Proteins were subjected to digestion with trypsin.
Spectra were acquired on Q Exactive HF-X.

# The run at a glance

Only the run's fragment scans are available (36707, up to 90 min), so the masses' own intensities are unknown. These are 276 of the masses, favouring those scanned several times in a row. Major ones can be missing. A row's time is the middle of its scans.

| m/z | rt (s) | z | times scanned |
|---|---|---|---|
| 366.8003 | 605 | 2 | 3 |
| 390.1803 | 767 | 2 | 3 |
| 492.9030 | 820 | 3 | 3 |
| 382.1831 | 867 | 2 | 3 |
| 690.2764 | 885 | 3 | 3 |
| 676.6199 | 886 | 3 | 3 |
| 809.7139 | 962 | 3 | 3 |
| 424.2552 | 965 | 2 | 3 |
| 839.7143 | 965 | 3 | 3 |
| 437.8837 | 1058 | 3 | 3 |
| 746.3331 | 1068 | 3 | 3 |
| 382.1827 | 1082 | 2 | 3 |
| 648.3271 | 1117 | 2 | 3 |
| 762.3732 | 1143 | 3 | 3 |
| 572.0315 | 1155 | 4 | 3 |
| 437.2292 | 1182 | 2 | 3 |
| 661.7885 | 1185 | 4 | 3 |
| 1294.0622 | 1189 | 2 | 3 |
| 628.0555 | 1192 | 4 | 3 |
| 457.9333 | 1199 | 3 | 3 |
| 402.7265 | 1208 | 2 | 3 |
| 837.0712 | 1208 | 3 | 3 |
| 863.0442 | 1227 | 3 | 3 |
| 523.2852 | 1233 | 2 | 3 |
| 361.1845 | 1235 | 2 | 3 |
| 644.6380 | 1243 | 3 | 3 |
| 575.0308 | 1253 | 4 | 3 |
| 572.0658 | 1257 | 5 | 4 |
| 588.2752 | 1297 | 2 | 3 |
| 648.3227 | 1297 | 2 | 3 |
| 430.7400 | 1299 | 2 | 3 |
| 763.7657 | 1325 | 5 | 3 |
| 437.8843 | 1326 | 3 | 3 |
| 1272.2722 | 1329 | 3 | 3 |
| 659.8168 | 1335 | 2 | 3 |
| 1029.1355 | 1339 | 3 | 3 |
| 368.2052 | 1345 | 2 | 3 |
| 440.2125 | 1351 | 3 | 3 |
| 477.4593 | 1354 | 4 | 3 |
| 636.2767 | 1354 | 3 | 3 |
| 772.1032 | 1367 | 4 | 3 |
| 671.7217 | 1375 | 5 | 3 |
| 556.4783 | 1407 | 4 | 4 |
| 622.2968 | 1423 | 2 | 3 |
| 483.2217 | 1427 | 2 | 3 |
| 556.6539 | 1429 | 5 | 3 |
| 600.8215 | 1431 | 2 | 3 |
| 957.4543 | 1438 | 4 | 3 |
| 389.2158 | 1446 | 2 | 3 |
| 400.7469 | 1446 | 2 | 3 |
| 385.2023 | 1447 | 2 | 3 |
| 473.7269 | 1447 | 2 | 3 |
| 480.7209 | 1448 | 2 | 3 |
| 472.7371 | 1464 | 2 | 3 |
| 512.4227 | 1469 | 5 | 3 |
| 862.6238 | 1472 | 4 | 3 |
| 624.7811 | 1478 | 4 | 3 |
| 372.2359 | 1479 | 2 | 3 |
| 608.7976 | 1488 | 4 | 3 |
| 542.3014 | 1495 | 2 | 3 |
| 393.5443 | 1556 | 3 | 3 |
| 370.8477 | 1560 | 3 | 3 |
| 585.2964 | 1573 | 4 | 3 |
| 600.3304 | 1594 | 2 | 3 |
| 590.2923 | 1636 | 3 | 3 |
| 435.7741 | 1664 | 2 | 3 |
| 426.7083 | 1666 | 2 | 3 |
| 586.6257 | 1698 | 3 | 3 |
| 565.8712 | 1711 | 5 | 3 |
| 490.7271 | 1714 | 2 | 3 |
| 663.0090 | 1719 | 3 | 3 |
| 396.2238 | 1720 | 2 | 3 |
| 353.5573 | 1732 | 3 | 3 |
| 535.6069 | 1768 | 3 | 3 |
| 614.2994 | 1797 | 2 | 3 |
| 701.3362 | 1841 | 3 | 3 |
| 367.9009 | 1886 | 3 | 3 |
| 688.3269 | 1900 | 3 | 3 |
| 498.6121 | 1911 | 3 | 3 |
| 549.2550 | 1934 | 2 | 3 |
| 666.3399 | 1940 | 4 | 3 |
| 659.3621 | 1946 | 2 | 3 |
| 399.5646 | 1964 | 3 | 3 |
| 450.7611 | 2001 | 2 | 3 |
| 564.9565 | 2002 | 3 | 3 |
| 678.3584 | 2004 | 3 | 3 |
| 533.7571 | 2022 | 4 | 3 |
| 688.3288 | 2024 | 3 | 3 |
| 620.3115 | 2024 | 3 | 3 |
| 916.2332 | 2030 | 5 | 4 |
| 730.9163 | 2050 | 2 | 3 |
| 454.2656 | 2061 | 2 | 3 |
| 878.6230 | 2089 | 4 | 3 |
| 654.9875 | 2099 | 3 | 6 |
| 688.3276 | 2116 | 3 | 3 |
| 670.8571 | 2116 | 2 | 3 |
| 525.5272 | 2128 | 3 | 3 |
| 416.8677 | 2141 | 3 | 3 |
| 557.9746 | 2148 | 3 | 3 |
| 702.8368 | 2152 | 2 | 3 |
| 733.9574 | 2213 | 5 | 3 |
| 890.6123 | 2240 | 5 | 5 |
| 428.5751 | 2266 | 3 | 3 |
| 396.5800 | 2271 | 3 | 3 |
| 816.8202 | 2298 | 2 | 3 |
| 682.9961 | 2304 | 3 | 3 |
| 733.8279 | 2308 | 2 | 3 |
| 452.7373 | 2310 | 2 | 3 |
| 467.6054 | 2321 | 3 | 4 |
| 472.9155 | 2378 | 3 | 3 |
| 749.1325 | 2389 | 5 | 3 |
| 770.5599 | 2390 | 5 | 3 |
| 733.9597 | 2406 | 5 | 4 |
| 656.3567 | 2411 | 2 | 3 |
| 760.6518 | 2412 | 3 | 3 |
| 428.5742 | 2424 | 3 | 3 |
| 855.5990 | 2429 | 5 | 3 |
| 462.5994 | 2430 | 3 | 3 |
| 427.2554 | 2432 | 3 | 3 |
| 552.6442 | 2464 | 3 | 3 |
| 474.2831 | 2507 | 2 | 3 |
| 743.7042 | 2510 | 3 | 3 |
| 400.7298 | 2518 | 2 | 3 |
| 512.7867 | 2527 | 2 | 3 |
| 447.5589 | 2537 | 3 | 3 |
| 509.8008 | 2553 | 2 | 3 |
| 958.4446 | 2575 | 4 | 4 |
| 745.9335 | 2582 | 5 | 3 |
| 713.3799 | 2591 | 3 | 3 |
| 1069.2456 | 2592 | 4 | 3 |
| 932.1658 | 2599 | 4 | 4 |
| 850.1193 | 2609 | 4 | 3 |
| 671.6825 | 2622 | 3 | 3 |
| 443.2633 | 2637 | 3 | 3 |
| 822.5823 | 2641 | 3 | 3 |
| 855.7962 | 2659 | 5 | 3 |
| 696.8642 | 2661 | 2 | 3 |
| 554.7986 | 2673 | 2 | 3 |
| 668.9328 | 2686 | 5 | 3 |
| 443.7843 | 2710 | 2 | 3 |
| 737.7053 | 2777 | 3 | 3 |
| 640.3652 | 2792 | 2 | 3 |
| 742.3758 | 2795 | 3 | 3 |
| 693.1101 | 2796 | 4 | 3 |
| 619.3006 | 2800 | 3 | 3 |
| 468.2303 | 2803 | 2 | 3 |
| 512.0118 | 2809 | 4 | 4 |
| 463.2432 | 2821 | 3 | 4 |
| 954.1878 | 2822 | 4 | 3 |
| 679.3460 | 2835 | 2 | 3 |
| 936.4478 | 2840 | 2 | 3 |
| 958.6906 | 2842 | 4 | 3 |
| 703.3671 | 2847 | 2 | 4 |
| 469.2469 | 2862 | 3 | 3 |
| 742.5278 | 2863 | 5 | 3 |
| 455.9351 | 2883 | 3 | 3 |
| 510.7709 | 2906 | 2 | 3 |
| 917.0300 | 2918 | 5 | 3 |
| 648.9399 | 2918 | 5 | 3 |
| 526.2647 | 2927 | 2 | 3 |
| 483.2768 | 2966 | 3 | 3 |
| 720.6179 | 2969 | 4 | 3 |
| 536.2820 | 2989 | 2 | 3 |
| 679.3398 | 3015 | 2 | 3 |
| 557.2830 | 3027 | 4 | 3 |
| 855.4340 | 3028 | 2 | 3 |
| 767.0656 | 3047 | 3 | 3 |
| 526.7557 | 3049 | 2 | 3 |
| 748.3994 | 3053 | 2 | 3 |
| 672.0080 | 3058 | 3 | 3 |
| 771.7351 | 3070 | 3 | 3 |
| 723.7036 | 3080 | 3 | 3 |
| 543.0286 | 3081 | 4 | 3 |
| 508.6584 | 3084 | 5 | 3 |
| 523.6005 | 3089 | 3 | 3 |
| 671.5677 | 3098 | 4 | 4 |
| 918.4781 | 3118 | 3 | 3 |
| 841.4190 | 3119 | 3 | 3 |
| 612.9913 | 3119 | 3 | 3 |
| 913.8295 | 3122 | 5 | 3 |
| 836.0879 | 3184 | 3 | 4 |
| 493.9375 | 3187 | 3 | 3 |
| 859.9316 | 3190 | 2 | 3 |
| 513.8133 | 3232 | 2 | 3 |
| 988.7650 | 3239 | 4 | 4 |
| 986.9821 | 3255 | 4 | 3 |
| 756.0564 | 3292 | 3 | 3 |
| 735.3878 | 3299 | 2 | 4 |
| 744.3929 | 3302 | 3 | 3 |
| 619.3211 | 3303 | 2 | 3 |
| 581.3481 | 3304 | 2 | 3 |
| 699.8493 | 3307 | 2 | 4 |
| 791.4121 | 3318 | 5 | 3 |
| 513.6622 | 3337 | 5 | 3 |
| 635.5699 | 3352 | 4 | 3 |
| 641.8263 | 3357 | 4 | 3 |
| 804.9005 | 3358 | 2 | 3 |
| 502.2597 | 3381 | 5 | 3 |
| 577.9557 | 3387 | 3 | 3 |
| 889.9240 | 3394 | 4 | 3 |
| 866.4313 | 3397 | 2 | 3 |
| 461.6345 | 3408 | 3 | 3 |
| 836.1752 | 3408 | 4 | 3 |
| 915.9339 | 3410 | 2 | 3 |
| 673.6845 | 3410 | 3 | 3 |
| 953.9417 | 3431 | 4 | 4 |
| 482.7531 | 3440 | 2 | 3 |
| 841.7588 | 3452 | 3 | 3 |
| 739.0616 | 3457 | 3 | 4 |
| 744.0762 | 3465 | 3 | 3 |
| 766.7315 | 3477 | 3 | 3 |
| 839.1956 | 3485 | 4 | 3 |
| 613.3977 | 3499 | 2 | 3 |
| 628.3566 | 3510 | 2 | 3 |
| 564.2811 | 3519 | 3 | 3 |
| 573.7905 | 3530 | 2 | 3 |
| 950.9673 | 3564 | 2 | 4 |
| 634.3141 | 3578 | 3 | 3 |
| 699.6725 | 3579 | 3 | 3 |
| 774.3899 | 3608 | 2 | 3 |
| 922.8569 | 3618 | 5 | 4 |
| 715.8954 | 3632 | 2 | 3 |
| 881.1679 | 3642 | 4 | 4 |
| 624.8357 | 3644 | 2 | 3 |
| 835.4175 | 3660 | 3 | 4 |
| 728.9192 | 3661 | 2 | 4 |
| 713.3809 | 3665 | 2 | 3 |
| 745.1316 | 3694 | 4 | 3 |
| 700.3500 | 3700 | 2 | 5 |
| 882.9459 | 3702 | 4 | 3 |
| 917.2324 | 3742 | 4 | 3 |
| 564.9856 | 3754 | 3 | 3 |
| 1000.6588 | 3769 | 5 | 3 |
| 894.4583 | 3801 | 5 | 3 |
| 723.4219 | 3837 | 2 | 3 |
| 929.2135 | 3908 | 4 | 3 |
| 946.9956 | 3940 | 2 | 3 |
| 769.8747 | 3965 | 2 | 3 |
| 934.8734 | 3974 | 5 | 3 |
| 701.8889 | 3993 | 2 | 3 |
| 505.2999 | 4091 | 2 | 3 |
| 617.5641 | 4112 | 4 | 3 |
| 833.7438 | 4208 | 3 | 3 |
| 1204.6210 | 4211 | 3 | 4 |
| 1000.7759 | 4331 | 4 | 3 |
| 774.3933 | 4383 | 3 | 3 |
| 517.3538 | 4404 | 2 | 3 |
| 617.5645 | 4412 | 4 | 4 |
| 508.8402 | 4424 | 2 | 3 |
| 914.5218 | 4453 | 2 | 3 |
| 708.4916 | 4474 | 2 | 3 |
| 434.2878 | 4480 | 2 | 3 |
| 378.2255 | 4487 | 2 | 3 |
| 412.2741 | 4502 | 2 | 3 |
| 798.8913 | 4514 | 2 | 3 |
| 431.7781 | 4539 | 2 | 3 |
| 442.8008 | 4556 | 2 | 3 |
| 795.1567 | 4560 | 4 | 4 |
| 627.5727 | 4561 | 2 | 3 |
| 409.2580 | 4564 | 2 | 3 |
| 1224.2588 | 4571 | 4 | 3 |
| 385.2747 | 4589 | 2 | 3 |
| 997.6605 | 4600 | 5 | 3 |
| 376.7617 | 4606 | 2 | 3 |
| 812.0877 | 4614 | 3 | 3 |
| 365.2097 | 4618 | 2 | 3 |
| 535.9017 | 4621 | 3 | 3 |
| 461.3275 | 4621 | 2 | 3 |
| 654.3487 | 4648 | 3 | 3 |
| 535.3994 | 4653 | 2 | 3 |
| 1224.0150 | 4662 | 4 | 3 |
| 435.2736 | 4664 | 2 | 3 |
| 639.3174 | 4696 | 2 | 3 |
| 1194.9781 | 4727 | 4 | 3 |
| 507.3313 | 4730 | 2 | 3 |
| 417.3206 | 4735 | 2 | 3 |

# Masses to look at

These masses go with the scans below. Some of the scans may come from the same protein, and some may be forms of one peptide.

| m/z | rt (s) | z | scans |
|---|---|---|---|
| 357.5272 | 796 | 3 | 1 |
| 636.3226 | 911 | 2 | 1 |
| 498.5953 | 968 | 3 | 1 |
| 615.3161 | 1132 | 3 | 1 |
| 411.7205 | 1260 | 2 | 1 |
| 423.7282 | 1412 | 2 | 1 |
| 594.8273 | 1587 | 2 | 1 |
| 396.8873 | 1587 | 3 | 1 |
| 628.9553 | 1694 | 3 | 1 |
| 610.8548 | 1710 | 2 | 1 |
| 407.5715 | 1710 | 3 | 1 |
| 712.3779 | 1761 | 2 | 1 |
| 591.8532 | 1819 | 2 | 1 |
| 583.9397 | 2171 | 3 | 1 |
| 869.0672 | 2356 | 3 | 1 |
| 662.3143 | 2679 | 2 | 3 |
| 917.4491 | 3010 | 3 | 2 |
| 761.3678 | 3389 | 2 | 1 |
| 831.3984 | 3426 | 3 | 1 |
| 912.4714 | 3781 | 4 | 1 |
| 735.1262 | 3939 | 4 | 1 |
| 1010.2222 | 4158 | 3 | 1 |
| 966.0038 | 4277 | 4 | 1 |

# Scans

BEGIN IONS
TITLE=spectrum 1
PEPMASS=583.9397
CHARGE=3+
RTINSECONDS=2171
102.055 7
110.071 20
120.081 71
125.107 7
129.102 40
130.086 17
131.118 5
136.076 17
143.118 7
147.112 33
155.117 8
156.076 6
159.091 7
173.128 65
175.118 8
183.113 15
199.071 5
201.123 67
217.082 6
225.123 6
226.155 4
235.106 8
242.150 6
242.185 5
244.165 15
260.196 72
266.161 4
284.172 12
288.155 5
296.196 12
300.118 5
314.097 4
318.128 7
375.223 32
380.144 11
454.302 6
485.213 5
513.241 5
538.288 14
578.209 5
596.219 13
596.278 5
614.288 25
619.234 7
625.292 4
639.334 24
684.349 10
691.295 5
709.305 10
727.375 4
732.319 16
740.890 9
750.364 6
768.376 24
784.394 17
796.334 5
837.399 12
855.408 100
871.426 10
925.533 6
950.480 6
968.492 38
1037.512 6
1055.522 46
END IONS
Annotated peaks: imm H 110.071 | imm F 120.081 | y1-H2O+ 129.102 | y1-NH3+ 130.086 | y1+ 147.112 | y2-H2O+ 266.161 | y2+ 284.172 | y4+ 513.241 | y5-H2O+ 596.278 | y5+ 614.288 | y6+ 727.375 | b7+ 732.319 | y7+ 784.394 | y8+ 871.426
Match: IFTSD(-h2o)ADFSGITNDHK [0.25] or IFTSDAD(-h2o)FSGITNDHK [0.25] or IFT(-h2o)SDADFSGITNDHK [0.20] or IFTS(-h2o)DADFSGITNDHK [0.15]
The fragments leave the site open.

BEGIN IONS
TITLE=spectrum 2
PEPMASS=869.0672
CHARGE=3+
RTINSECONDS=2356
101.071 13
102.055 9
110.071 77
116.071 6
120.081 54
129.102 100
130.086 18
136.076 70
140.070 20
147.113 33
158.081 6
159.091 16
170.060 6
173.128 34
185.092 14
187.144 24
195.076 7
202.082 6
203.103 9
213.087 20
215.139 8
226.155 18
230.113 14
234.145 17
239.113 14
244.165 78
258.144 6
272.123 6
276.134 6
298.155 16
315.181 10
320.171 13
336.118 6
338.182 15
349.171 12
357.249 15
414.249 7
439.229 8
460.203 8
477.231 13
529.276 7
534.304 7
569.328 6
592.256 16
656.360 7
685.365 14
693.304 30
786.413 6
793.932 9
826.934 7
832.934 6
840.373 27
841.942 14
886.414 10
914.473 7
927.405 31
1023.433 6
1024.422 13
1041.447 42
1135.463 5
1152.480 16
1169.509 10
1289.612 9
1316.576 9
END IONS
Annotated peaks: imm Q 101.071 | imm F 120.081 | y1-H2O+ 129.102 | y1-NH3+ 130.086 | y1+ 147.113 | imm W 159.091 | internal SN 202.082 | y4-H2O++ 230.113 | y2+ 234.145 | internal GVT 258.144 | internal VDG 272.123 | internal FQ 276.134 | b2-NH3+ 298.155 | b2+ 315.181 | y3+ 349.171 | b3+ 414.249 | y4-NH3+ 460.203 | y4+ 477.231 | b4+ 529.276 | y5+ 592.256 | b6+ 685.365 | y6+ 693.304 | b7+ 786.413 | y7+ 840.373 | b8+ 914.473 | y8+ 927.405 | y9-H2O+ 1023.433 | y9-NH3+ 1024.422 | y9+ 1041.447 | y10-NH3+ 1152.480 | y10+ 1169.509 | b12+ 1289.612 | y11+ 1316.576
Match: WKVDGVTQSSSNFQNSFTDQDSK [0.99]

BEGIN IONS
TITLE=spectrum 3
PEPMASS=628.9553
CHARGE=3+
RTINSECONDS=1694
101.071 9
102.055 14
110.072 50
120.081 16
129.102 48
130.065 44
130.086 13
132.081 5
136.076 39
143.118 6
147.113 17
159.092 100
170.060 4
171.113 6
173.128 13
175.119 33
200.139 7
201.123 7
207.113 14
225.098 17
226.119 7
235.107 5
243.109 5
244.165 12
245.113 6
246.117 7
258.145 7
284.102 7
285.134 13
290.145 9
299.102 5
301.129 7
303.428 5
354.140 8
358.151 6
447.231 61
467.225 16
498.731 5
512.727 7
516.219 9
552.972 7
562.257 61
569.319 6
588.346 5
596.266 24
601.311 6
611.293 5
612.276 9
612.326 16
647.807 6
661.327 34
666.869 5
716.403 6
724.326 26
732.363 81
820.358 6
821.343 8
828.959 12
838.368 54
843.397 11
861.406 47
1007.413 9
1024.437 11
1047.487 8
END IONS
Annotated peaks: imm Q 101.071 | imm E 102.055 | imm H 110.072 | internal AV-CO 143.118 | imm W 159.092 | internal AV 171.113 | y1+ 175.119 | b2+ 225.098 | internal QN 243.109 | internal NW 301.129 | b3+ 354.140 | y4+ 447.231 | b4+ 467.225 | b8++ 512.727 | y5+ 562.257 | b5+ 596.266 | y6+ 661.327 | b6+ 724.326 | y7+ 732.363 | b7-H2O+ 820.358 | b7-NH3+ 821.343 | b7+ 838.368 | y8-H2O+ 843.397 | y8+ 861.406 | b8-NH3+ 1007.413 | y9+ 1047.487
Match: HSELEQNWEAVDGSQR [0.99]

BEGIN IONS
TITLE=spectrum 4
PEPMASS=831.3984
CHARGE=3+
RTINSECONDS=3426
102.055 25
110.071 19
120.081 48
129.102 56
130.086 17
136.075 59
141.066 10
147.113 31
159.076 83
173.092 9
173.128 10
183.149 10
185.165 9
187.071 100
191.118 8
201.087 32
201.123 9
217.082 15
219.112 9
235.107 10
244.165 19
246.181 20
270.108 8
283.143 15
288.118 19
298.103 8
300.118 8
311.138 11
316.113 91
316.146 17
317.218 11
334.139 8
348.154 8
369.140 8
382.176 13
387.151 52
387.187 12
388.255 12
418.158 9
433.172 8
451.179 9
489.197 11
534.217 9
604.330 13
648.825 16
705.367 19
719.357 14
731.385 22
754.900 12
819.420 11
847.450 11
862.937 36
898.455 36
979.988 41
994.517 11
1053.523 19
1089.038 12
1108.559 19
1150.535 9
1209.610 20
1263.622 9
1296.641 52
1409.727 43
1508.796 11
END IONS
Annotated peaks: imm E 102.055 | imm F 120.081 | y1-H2O+ 129.102 | y1-NH3+ 130.086 | imm Y 136.075 | y1+ 147.113 | a2+ 159.076 | internal AE-CO 173.092 | internal LS-CO 173.128 | b2+ 187.071 | internal AF-CO 191.118 | internal AE 201.087 | internal LS 201.123 | internal SE 217.082 | internal AF 219.112 | internal YA 235.107 | y2+ 246.181 | internal FY-CO 283.143 | a3+ 288.118 | b3-H2O+ 298.103 | internal FY 311.138 | b3+ 316.113 | y3+ 317.218 | internal EAF 348.154 | b4-H2O+ 369.140 | internal AFY 382.176 | b4+ 387.151 | internal ASEV 387.187 | y4+ 388.255 | internal YASE 451.179 | b5+ 534.217 | y6+ 604.330 | y12++ 648.825 | y13++ 705.367 | y7+ 719.357 | y14++ 754.900 | y15++ 819.420 | y8+ 847.450 | y16++ 862.937 | y17++ 898.455 | y18++ 979.988 | y9+ 994.517 | y19++ 1053.523 | y20++ 1089.038 | y10+ 1108.559 | y11+ 1209.610 | y12+ 1296.641 | y13+ 1409.727 | y14+ 1508.796
Match: DAEAFYASEVLSTNFKDSEAAVK [0.99]

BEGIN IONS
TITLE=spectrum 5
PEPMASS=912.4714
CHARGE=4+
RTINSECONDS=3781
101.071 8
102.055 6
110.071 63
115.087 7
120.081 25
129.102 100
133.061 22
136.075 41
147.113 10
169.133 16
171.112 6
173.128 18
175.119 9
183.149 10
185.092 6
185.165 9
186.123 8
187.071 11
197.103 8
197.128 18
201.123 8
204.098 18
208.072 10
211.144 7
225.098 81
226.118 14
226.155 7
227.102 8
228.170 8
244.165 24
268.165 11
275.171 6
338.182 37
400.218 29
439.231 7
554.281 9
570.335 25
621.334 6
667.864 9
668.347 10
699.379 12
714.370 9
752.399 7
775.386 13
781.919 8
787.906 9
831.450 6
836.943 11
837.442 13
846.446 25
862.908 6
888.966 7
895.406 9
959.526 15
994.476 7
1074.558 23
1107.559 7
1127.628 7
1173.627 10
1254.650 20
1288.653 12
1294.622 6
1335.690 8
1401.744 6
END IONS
Annotated peaks: imm H 110.071 | imm F 120.081 | y1+ 133.061 | imm Y 136.075 | y2-NH3+ 187.071 | a2+ 197.103 | y2+ 204.098 | b2+ 225.098 | internal PVA 268.165 | b3+ 338.182 | y4+ 400.218 | b4+ 439.231 | b6-H2O+ 621.334 | b19+++ 714.370 | b15++ 836.943 | b15++ isotope 837.442 | y23++ 1288.653 | y12+ 1294.622
Match: SHLTSISVFVDHHLVPSFHLVAFYYHGGVPVAN [0.90]

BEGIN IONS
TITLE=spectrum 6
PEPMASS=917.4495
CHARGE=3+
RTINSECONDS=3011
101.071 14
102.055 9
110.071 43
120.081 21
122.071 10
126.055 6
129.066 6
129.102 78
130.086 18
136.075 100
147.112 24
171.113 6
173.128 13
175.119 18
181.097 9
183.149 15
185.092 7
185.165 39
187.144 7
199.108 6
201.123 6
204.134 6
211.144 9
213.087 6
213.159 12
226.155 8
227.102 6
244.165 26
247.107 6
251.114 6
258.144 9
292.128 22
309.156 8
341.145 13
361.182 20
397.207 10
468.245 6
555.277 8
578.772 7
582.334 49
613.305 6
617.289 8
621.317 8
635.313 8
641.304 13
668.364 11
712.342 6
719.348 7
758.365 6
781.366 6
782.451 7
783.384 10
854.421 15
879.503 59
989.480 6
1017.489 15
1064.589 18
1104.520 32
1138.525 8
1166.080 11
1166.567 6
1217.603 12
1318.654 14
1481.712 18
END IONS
Annotated peaks: a2+ 101.071 | imm E 102.055 | imm H 110.071 | b2+ 129.066 | y1-H2O+ 129.102 | y1-NH3+ 130.086 | imm Y 136.075 | y1+ 147.112 | internal LS-CO 173.128 | y3++ 199.108 | internal LS 201.123 | b3+ 292.128 | y3+ 397.207 | y4+ 468.245 | y5+ 555.277 | b10++ 578.772 | b11++ 635.313 | y6+ 668.364 | b13-H2O++ 758.365 | y7+ 783.384 | y8+ 854.421 | y9+ 1017.489 | y10+ 1104.520 | b10-H2O+ 1138.525 | y20++ 1166.080 | y11+ 1217.603 | y12+ 1318.654 | y13+ 1481.712
Match: GAYQNDEIKHIYTLSYADLSASYK [0.99]

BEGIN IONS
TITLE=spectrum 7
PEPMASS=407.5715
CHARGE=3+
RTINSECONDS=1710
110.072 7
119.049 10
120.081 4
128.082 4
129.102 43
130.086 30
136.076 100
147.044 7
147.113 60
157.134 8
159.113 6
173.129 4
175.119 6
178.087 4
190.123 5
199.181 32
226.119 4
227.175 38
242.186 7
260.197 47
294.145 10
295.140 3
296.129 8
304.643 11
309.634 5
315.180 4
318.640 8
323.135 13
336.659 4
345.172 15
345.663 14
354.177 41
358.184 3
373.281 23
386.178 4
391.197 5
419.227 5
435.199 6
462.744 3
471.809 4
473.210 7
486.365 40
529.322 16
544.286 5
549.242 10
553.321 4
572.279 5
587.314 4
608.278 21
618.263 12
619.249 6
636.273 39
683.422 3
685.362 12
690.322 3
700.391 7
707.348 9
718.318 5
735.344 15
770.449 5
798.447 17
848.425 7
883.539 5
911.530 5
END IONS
Annotated peaks: y1-H2O+ 129.102 | y1-NH3+ 130.086 | imm Y 136.076 | y1+ 147.113 | internal LL-CO 199.181 | internal LL 227.175 | y2-H2O+ 242.186 | y2+ 260.197 | b5-H2O++ 309.634 | b5++ 318.640 | internal RNS 358.184 | y3+ 373.281 | internal DRN 386.178 | b3+ 435.199 | y8++ 471.809 | internal DRNS 473.210 | y4+ 486.365 | y9++ 529.322 | b4+ 549.242 | a5+ 608.278 | b5-H2O+ 618.263 | b5-NH3+ 619.249 | b5+ 636.273 | a6+ 707.348 | b6-NH3+ 718.318 | b6+ 735.344 | b7+ 848.425
Match: YDRNSVLLIK [0.99]

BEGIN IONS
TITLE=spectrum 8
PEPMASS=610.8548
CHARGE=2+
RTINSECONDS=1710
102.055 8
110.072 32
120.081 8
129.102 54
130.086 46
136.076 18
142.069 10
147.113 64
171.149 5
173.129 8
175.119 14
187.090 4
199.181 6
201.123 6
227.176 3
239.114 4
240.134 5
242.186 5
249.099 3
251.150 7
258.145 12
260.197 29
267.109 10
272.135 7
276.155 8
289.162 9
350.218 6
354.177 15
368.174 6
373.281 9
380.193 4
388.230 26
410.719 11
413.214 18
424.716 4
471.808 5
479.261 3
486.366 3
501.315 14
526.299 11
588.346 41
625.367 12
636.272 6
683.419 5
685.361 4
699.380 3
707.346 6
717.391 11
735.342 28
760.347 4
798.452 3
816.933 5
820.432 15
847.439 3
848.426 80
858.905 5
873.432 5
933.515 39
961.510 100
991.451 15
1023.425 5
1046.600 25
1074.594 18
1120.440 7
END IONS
The same neutral mass as scan 7, at another charge and at about the same time. Recurring here: that scan's b5+, b6+, b7+, y1+, y2+, y3+, y4+ and y8++.
Annotated peaks: y1-H2O+ 129.102 | y1-NH3+ 130.086 | imm Y 136.076 | y1+ 147.113 | internal LL-CO 199.181 | internal LL 227.176 | y2-H2O+ 242.186 | y2+ 260.197 | internal DR 272.135 | b6++ 368.174 | y3+ 373.281 | b7++ 424.716 | y8++ 471.808 | y4+ 486.366 | b5+ 636.272 | a6+ 707.346 | b6+ 735.342 | a7+ 820.432 | b7+ 848.426 | a8+ 933.515 | b8+ 961.510 | a9+ 1046.600 | b9+ 1074.594
Match: YDRNSVLLIK [0.99]

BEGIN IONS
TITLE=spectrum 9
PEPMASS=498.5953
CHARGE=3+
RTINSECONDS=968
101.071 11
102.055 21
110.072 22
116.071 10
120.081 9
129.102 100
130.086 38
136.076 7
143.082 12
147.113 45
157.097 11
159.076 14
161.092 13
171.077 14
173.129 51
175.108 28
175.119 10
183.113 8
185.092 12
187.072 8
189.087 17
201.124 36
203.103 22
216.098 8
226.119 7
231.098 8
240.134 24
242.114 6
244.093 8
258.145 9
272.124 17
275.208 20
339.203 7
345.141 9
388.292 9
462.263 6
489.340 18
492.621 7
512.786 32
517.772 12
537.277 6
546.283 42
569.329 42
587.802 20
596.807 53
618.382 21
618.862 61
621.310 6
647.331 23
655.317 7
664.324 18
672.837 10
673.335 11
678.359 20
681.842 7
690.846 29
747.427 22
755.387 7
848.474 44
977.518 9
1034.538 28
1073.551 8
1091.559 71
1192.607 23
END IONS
Annotated peaks: imm E 102.055 | y1-H2O+ 129.102 | y1-NH3+ 130.086 | y1+ 147.113 | internal TG 159.076 | internal ST-CO 161.092 | internal ST-H2O 171.077 | a2+ 173.129 | internal TT-CO 175.108 | b2-H2O+ 183.113 | internal TT-H2O 185.092 | internal GE 187.072 | internal ST 189.087 | b2+ 201.124 | internal TT 203.103 | internal TGG 216.098 | internal ET 231.098 | internal GGE 244.093 | y2+ 275.208 | internal TGGE 345.141 | y3+ 388.292 | y4+ 489.340 | y9++ 517.772 | y10-H2O++ 537.277 | y10++ 546.283 | y11-H2O++ 587.802 | y11++ 596.807 | y5+ 618.382 | y12++ 647.331 | y13-H2O++ 681.842 | y13++ 690.846 | y6+ 747.427 | y7+ 848.474 | y8+ 977.518 | y9+ 1034.538 | y10-H2O+ 1073.551 | y10+ 1091.559 | y11+ 1192.607
Match: ISTTGGETEETLKK [0.99]

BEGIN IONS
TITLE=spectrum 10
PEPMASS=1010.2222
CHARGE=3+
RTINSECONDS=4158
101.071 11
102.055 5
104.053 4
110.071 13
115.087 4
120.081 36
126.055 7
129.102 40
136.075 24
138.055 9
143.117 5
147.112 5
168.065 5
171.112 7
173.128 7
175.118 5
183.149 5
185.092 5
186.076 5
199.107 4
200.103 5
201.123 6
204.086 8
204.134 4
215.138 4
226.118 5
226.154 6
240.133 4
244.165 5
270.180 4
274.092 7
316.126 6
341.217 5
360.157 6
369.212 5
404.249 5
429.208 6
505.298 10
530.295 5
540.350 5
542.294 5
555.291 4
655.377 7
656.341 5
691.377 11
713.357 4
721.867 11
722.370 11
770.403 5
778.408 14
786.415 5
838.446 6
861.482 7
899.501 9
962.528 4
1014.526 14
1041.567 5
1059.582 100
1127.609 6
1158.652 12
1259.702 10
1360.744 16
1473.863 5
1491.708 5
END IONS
Annotated peaks: imm Q 101.071 | imm M 104.053 | y1-H2O+ 129.102 | a2+ 143.117 | y1+ 147.112 | b2+ 171.112 | internal LS-CO 173.128 | internal PT 199.107 | internal LS 201.123 | y2+ 204.134 | internal LT 215.138 | internal SNN 316.126 | internal NLL 341.217 | internal LDM 360.157 | internal PTGL 369.212 | y4+ 404.249 | internal LSNN 429.208 | y5+ 505.298 | y10++ 530.295 | b5+ 540.350 | internal PTGLW 555.291 | b6+ 655.377 | internal PTGLWT 656.341 | y6+ 691.377 | b13-NH3++ 713.357 | b13++ 721.867 | b13++ isotope 722.370 | b14++ 778.408 | b7+ 786.415 | y8+ 861.482 | b8+ 899.501 | y9+ 962.528 | b9+ 1014.526 | y10-H2O+ 1041.567 | y10+ 1059.582 | b10+ 1127.609 | y11+ 1158.652 | y12+ 1259.702 | y13+ 1360.744
Match: GLQKLDMLDLSNNLLTTVPTGLWTSLGK [0.99]

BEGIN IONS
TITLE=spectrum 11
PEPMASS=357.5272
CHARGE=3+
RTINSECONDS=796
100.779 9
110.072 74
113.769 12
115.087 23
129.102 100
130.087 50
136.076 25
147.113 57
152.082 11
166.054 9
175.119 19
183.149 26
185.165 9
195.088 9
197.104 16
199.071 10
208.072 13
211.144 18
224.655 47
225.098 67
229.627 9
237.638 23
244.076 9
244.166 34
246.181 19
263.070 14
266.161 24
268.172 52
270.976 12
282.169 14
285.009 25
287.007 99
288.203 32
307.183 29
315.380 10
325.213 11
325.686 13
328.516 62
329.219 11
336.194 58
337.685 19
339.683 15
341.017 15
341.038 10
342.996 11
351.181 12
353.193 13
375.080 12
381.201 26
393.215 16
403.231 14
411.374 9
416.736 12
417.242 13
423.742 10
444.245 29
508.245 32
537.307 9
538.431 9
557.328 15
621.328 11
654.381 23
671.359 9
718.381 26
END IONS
Annotated peaks: imm H 110.072 | y1-H2O+ 129.102 | y1-NH3+ 130.087 | y1+ 147.113 | a2+ 197.104 | b2+ 225.098 | y2+ 246.181 | b5++ 282.169 | y8+++ 328.516 | y3-CH4SO+ 329.219 | precursor-CH4SO+++ 336.194 | b6++ 339.683 | y6-NH3++ 351.181 | b3+ 353.193 | y3+ 393.215 | y7++ 423.742 | y4-CH4SO+ 444.245 | y4+ 508.245 | y5-CH4SO+ 557.328 | y5+ 621.328 | y6-CH4SO+ 654.381 | y6+ 718.381
Match: SHKPLDM(ox)VK [0.99]

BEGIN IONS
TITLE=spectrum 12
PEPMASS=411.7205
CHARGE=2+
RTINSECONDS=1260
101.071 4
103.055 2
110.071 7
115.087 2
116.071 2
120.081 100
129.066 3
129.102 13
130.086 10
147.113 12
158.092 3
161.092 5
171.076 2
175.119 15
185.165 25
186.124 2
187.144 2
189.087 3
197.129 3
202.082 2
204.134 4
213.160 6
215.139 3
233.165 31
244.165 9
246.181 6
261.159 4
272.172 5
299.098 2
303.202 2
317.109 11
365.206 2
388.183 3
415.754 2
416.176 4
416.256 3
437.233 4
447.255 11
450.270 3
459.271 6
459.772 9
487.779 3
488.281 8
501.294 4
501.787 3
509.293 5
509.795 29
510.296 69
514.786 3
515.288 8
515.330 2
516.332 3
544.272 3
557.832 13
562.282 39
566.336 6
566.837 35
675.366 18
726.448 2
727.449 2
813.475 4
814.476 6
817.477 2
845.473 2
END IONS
Annotated peaks: imm F 120.081 | y1-H2O+ 129.102 | y1-NH3+ 130.086 | y1+ 147.113 | a2+ 233.165 | y2+ 246.181 | b2+ 261.159 | internal DSN-H2O 299.098 | internal DSN 317.109 | internal DSNV 416.176 | y4+ 447.255 | y5-H2O+ 544.272 | y5+ 562.282 | y6+ 675.366
Match: FLDSNVK [0.90]

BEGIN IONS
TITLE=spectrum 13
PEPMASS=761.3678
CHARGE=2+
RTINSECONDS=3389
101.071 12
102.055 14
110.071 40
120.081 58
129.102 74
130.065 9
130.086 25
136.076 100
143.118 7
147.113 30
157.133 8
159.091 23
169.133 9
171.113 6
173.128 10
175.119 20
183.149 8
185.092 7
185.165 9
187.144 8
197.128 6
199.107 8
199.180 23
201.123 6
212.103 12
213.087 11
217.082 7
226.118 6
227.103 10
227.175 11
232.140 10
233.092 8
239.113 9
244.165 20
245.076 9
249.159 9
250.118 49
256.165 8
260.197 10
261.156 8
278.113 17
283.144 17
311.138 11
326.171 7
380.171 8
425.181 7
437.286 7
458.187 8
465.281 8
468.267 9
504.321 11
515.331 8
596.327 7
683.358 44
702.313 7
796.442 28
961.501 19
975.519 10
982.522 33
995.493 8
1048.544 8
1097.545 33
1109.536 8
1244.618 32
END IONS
Annotated peaks: imm Q 101.071 | imm H 110.071 | imm F 120.081 | imm Y 136.076 | imm W 159.091 | internal IS-CO 173.128 | y1+ 175.119 | internal IS 201.123 | y2+ 232.140 | a2+ 250.118 | b2+ 278.113 | internal YF-CO 283.144 | internal YF 311.138 | b3+ 425.181 | y4+ 468.267 | y5+ 596.327 | y6+ 683.358 | y7+ 796.442 | y8+ 982.522 | y9+ 1097.545 | y10+ 1244.618
Match: NYFDWISQHVGR [0.99]

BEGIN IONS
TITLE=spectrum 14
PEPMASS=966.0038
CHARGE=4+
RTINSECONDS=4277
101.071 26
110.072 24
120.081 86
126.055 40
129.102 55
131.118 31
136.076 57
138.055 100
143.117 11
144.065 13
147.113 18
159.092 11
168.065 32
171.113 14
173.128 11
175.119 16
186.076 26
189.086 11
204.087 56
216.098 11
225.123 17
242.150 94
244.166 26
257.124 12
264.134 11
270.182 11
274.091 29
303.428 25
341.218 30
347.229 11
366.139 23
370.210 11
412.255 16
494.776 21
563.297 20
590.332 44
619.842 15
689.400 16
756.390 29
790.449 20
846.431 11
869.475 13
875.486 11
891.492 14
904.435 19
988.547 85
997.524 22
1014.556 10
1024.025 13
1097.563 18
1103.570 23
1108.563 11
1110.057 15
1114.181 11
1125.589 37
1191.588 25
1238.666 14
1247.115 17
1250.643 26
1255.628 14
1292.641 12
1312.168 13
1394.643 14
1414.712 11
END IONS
Annotated peaks: imm Q 101.071 | imm H 110.072 | imm F 120.081 | y1-H2O+ 129.102 | imm Y 136.076 | internal VA-CO 143.117 | y1+ 147.113 | imm W 159.092 | internal VA 171.113 | internal SQ 216.098 | b2-NH3+ 225.123 | b2+ 242.150 | internal QQ 257.124 | b3+ 341.218 | y3+ 347.229 | internal LQQ 370.210 | b4+ 412.255 | y9++ 494.776 | y5+ 590.332 | y6+ 689.400 | b7+ 756.390 | y7+ 790.449 | b8+ 869.475 | y8+ 891.492 | y15++ 904.435 | y9+ 988.547 | b9+ 997.524 | y10+ 1103.570 | b10-NH3+ 1108.563 | y19++ 1110.057 | b10+ 1125.589 | y20++ 1191.588 | b11+ 1238.666 | y21-NH3++ 1247.115 | y11+ 1250.643 | y21++ 1255.628 | y22++ 1312.168
Match: LQVASQELQQLLQYVQALHQEYFDPTTVGWTVK [0.99]

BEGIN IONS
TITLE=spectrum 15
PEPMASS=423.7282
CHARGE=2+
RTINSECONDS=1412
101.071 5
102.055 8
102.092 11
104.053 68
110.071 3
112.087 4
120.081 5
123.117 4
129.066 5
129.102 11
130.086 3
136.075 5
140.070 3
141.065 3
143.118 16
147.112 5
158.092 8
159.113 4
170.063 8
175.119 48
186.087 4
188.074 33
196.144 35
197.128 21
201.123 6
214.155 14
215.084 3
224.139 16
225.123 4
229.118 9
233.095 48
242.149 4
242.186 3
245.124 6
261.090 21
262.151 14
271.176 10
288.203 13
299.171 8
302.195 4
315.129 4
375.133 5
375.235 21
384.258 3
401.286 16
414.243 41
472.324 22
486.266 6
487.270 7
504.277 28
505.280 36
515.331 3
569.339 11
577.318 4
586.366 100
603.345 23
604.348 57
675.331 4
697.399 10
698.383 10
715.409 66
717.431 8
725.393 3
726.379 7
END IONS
Annotated peaks: imm E 102.055 | imm M 104.053 | imm R-NH3 112.087 | y1-NH3+ 158.092 | y1+ 175.119 | internal NA 186.087 | a2+ 233.095 | b2+ 261.090 | y2-NH3+ 271.176 | y2+ 288.203 | internal NAL 299.171 | internal ENA 315.129 | b3+ 375.133 | y3-NH3+ 384.258 | y3+ 401.286 | y4+ 472.324 | y5-NH3+ 569.339 | y5+ 586.366 | y6-H2O+ 697.399 | y6-NH3+ 698.383 | y6+ 715.409
Match: MENALIR [0.99]

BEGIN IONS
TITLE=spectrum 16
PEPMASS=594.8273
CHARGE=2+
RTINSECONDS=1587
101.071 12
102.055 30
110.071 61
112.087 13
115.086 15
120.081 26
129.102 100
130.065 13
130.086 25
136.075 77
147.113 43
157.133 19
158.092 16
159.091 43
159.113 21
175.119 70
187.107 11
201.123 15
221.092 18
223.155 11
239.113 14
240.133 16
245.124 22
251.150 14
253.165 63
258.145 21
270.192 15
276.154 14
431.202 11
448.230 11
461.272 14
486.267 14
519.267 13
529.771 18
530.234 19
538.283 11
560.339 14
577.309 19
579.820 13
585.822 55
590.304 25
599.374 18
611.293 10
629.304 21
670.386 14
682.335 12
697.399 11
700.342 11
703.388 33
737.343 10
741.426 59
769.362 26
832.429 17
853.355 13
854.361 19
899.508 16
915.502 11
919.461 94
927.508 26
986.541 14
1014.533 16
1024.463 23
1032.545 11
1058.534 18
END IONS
Annotated peaks: imm E 102.055 | imm R-NH3 112.087 | y1-NH3+ 158.092 | imm W 159.091 | y1+ 175.119 | y2-NH3+ 245.124 | b2-NH3+ 253.165 | b2+ 270.192 | y3-NH3+ 431.202 | y3+ 448.230 | b4+ 486.267 | y4+ 519.267 | y9-NH3++ 529.771 | y9++ 538.283 | precursor-H2O++ 585.822 | y5+ 590.304 | b6+ 670.386 | y6+ 703.388 | b7+ 741.426 | y7+ 832.429 | a8+ 899.508 | y8+ 919.461 | b8+ 927.508 | a9+ 986.541 | b9+ 1014.533 | y9-NH3+ 1058.534
Match: LRSELAAWSR [0.99]

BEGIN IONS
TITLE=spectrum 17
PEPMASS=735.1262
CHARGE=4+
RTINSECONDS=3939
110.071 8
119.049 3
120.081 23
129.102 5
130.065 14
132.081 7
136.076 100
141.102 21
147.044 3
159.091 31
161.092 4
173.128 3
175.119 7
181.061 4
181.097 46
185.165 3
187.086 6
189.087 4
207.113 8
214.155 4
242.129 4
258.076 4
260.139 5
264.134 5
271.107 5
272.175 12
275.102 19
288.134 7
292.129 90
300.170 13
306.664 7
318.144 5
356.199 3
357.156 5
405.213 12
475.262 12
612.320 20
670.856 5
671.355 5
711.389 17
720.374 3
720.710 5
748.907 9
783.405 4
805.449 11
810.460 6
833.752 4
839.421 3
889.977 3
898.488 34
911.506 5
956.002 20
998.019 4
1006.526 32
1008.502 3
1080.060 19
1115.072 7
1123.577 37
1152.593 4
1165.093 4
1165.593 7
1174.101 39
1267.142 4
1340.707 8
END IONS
Annotated peaks: imm H 110.071 | imm F 120.081 | imm Y 136.076 | imm W 159.091 | internal TS-CO 161.092 | y1+ 175.119 | internal TS 189.087 | internal WT-CO 260.139 | a2+ 264.134 | internal IW-CO 272.175 | b2-NH3+ 275.102 | internal WT 288.134 | b2+ 292.129 | internal IW 300.170 | y5++ 306.664 | y6++ 356.199 | b3+ 405.213 | y4+ 475.262 | y5+ 612.320 | y12++ 670.856 | y17+++ 671.355 | y6+ 711.389 | y18+++ 720.374 | y18+++ isotope 720.710 | y13++ 748.907 | y14++ 805.449 | y7+ 810.460 | y15-NH3++ 889.977 | y15++ 898.488 | y8+ 911.506 | y16++ 956.002 | y17-NH3++ 998.019 | y17++ 1006.526 | y18++ 1080.060 | y19-NH3++ 1115.072 | y19++ 1123.577 | y20-H2O++ 1165.093 | y20-NH3++ 1165.593 | y20++ 1174.101 | y21++ 1267.142 | y12+ 1340.707
Match: YQIWTSFTDWLRPGFQTVVHSVNR [0.99]

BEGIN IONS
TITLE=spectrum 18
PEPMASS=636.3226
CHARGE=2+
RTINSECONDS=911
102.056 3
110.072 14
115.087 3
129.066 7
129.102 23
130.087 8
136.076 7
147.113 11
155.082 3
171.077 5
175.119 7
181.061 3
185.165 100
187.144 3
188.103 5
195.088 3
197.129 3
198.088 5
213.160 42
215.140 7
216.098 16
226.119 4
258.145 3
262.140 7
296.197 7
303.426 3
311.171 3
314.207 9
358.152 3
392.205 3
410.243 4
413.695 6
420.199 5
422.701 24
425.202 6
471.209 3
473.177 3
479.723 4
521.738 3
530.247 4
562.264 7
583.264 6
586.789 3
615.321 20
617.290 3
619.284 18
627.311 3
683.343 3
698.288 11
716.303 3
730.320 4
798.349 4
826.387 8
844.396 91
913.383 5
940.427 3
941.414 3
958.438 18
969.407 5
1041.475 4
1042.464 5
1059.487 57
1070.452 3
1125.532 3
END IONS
Annotated peaks: imm H 110.072 | y1-H2O+ 129.102 | y1-NH3+ 130.087 | imm Y 136.076 | y1+ 147.113 | a2+ 185.165 | internal IT-CO 187.144 | internal TN-CO 188.103 | internal GH 195.088 | internal IT-H2O 197.129 | internal TN-H2O 198.088 | b2+ 213.160 | internal IT 215.140 | internal TN 216.098 | internal PQ 226.119 | y2+ 262.140 | b3-H2O+ 296.197 | b3+ 314.207 | internal GHY 358.152 | b4-H2O+ 410.243 | y7-H2O++ 413.695 | internal PQGH 420.199 | y7++ 422.701 | y3+ 425.202 | y8-NH3++ 471.209 | internal GHYD 473.177 | y8++ 479.723 | y9-NH3++ 521.738 | y9++ 530.247 | y4+ 562.264 | internal PQGHY 583.264 | y10++ 586.789 | y5+ 619.284 | internal PQGHYD 698.288 | y6-NH3+ 730.320 | y7-H2O+ 826.387 | y7+ 844.396 | y8-H2O+ 940.427 | y8-NH3+ 941.414 | y8+ 958.438 | y9-H2O+ 1041.475 | y9-NH3+ 1042.464 | y9+ 1059.487 | b10+ 1125.532
Match: VITNPQGHYDK [0.99]

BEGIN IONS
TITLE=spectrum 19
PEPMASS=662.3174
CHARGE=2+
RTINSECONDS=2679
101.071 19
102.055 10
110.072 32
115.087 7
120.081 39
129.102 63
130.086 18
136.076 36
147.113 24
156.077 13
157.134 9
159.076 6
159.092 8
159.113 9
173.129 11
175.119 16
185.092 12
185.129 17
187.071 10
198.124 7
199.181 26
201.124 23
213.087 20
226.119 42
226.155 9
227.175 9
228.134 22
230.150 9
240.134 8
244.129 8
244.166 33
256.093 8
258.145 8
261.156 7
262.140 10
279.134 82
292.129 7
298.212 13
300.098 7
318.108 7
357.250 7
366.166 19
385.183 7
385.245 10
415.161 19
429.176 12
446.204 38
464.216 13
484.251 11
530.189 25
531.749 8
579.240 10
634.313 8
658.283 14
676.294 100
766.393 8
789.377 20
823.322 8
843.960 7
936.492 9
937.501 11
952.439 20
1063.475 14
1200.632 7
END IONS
Annotated peaks: imm Q 101.071 | y1-H2O+ 129.102 | y1-NH3+ 130.086 | imm Y 136.076 | y1+ 147.113 | imm W 159.092 | b3-H2O+ 226.119 | b3+ 244.129 | y2+ 262.140 | internal PDW(ox) 415.161 | y3-H2O+ 446.204 | y3+ 464.216 | internal PDW(ox)D 530.189 | y8-H2O++ 531.749 | y4+ 579.240 | y5-H2O+ 658.283 | y5+ 676.294 | y6+ 789.377 | y7+ 952.439 | y8-NH3+ 1063.475
Match: GSVQYLPDW(ox)DK [0.90]

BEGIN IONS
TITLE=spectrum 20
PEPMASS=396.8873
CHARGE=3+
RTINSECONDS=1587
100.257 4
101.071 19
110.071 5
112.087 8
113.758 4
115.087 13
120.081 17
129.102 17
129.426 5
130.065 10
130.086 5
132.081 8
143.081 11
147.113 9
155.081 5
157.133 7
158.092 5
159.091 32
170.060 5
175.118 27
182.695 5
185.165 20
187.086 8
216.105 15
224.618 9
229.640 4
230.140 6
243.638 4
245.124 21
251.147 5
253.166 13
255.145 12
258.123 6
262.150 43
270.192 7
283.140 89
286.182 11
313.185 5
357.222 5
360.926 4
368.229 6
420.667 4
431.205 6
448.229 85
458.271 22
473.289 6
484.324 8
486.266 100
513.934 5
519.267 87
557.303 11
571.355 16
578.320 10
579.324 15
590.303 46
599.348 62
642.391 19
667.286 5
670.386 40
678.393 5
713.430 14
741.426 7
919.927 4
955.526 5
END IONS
The same neutral mass as scan 16, in a different charge state and at about the same time. The peaks in common include that scan's b2+, b4+, b6+, b7+, y1+, y3+, y4+ and y5+.
Annotated peaks: imm R-NH3 112.087 | internal AA-CO 115.087 | internal AA 143.081 | y1-NH3+ 158.092 | imm W 159.091 | y1+ 175.118 | y3-NH3++ 216.105 | y3++ 224.618 | b4++ 243.638 | y2-NH3+ 245.124 | b2-NH3+ 253.166 | internal AW 258.123 | y2+ 262.150 | b2+ 270.192 | b3+ 357.222 | y3-NH3+ 431.205 | y3+ 448.229 | a4+ 458.271 | b4+ 486.266 | y4+ 519.267 | a5+ 571.355 | y5+ 590.303 | b5+ 599.348 | a6+ 642.391 | b6+ 670.386 | a7+ 713.430 | b7+ 741.426
Match: LRSELAAWSR [0.99]

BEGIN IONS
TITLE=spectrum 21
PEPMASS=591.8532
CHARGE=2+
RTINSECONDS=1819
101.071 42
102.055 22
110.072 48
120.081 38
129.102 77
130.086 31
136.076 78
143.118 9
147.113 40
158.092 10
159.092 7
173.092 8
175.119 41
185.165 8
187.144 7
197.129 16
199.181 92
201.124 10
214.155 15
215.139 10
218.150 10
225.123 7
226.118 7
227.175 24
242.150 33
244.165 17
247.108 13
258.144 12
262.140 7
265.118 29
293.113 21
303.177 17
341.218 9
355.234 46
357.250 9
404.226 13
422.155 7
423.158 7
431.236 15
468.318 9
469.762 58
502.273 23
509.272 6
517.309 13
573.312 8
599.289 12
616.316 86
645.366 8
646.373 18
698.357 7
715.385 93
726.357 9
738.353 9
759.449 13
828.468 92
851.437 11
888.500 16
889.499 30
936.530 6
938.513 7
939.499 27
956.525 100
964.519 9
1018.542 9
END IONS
Annotated peaks: imm Q 101.071 | y1-NH3+ 158.092 | y1+ 175.119 | a2+ 199.181 | internal IQ-CO 214.155 | b2+ 227.175 | internal IQ 242.150 | y2+ 303.177 | internal QLV 341.218 | b3+ 355.234 | y3+ 431.236 | b4+ 468.318 | y4+ 502.273 | y5-NH3+ 599.289 | y5+ 616.316 | y6-NH3+ 698.357 | y6+ 715.385 | y7+ 828.468 | y8-NH3+ 939.499 | y8+ 956.525
Match: LIQLVNAQQR [0.99]
Looks chimeric with: YEELQITAGR (2+, m/z 590.30): b2+ 293.113 | y4+ 404.226 | b3+ 422.155 | y5+ 517.309 | y6+ 645.366

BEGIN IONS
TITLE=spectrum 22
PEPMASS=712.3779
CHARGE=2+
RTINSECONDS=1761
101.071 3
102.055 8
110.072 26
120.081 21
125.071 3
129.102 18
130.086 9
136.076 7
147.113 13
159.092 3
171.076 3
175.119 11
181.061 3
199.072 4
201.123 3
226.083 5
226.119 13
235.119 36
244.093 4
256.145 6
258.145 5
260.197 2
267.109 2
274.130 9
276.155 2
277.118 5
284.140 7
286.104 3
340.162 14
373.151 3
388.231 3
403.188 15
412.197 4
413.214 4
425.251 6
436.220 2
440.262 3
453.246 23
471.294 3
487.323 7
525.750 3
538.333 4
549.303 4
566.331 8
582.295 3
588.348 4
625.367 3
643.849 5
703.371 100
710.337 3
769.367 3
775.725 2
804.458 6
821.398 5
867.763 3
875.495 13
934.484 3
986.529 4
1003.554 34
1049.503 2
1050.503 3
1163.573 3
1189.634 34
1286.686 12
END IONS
Annotated peaks: imm Q 101.071 | imm H 110.072 | imm W 159.092 | y1+ 175.119 | internal SL 201.123 | b2+ 235.119 | internal PW-CO 256.145 | internal PW 284.140 | b3-H2O+ 403.188 | internal PWQ 412.197 | y11++ 643.849 | precursor-H2O++ 703.371 | y7+ 804.458 | y8+ 875.495 | y9-NH3+ 986.529 | y9+ 1003.554 | y10+ 1189.634 | y11+ 1286.686
Match: HPWQASLQTSLR [0.99]

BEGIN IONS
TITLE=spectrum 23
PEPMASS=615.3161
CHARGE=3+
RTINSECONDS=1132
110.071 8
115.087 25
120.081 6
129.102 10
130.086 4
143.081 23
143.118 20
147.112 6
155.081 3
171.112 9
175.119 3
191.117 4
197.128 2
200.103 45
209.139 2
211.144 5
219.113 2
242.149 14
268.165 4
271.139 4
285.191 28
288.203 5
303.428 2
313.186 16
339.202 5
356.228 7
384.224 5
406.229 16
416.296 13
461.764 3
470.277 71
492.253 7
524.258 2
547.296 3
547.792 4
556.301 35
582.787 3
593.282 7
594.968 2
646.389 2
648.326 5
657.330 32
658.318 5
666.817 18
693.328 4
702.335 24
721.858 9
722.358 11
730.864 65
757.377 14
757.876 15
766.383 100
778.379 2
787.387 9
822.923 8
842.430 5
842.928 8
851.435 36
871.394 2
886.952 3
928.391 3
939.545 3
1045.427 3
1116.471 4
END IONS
Annotated peaks: imm H 110.071 | a2+ 115.087 | imm F 120.081 | y1-H2O+ 129.102 | y1-NH3+ 130.086 | b2+ 143.081 | internal GL-CO 143.118 | y1+ 147.112 | internal GL 171.112 | internal AF-CO 191.117 | b3+ 200.103 | internal AF 219.113 | internal AGL 242.149 | a4+ 285.191 | b4+ 313.186 | a5+ 356.228 | b5+ 384.224 | y3+ 416.296 | y7-NH3++ 461.764 | y7++ 470.277 | internal HRTE 524.258 | y9-H2O++ 547.296 | y9-NH3++ 547.792 | y9++ 556.301 | y5+ 646.389 | y11-H2O++ 648.326 | y11++ 657.330 | y12-H2O++ 721.858 | y12-NH3++ 722.358 | y12++ 730.864 | y13-H2O++ 757.377 | y13-NH3++ 757.876 | y13++ 766.383 | y14++ 822.923 | y15-H2O++ 842.430 | y15-NH3++ 842.928 | y15++ 851.435 | y16++ 886.952 | y7+ 939.545
Match: AAGLAFSDGDHRTEIRK [0.99]

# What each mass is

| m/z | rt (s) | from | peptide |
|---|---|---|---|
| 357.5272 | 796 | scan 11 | SHKPLDM(ox)VK |
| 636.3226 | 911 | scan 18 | VITNPQGHYDK |
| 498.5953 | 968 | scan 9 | ISTTGGETEETLKK |
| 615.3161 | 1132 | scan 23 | AAGLAFSDGDHRTEIRK |
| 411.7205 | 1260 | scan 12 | FLDSNVK |
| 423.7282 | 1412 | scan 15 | MENALIR |
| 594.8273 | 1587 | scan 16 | LRSELAAWSR |
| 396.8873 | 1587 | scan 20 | LRSELAAWSR |
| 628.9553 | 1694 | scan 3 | HSELEQNWEAVDGSQR |
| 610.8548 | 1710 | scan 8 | YDRNSVLLIK |
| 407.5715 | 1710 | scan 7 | YDRNSVLLIK |
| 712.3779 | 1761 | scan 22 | HPWQASLQTSLR |
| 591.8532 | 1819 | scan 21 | LIQLVNAQQR |
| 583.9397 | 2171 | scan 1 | IFTSD(-h2o)ADFSGITNDHK (site uncertain) |
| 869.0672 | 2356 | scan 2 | WKVDGVTQSSSNFQNSFTDQDSK |
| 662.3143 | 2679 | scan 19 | GSVQYLPDW(ox)DK |
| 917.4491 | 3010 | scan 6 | GAYQNDEIKHIYTLSYADLSASYK |
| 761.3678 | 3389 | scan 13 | NYFDWISQHVGR |
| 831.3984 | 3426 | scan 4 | DAEAFYASEVLSTNFKDSEAAVK |
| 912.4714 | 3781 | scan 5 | SHLTSISVFVDHHLVPSFHLVAFYYHGGVPVAN |
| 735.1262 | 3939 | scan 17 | YQIWTSFTDWLRPGFQTVVHSVNR |
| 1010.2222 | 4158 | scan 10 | GLQKLDMLDLSNNLLTTVPTGLWTSLGK |
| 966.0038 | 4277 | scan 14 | LQVASQELQQLLQYVQALHQEYFDPTTVGWTVK |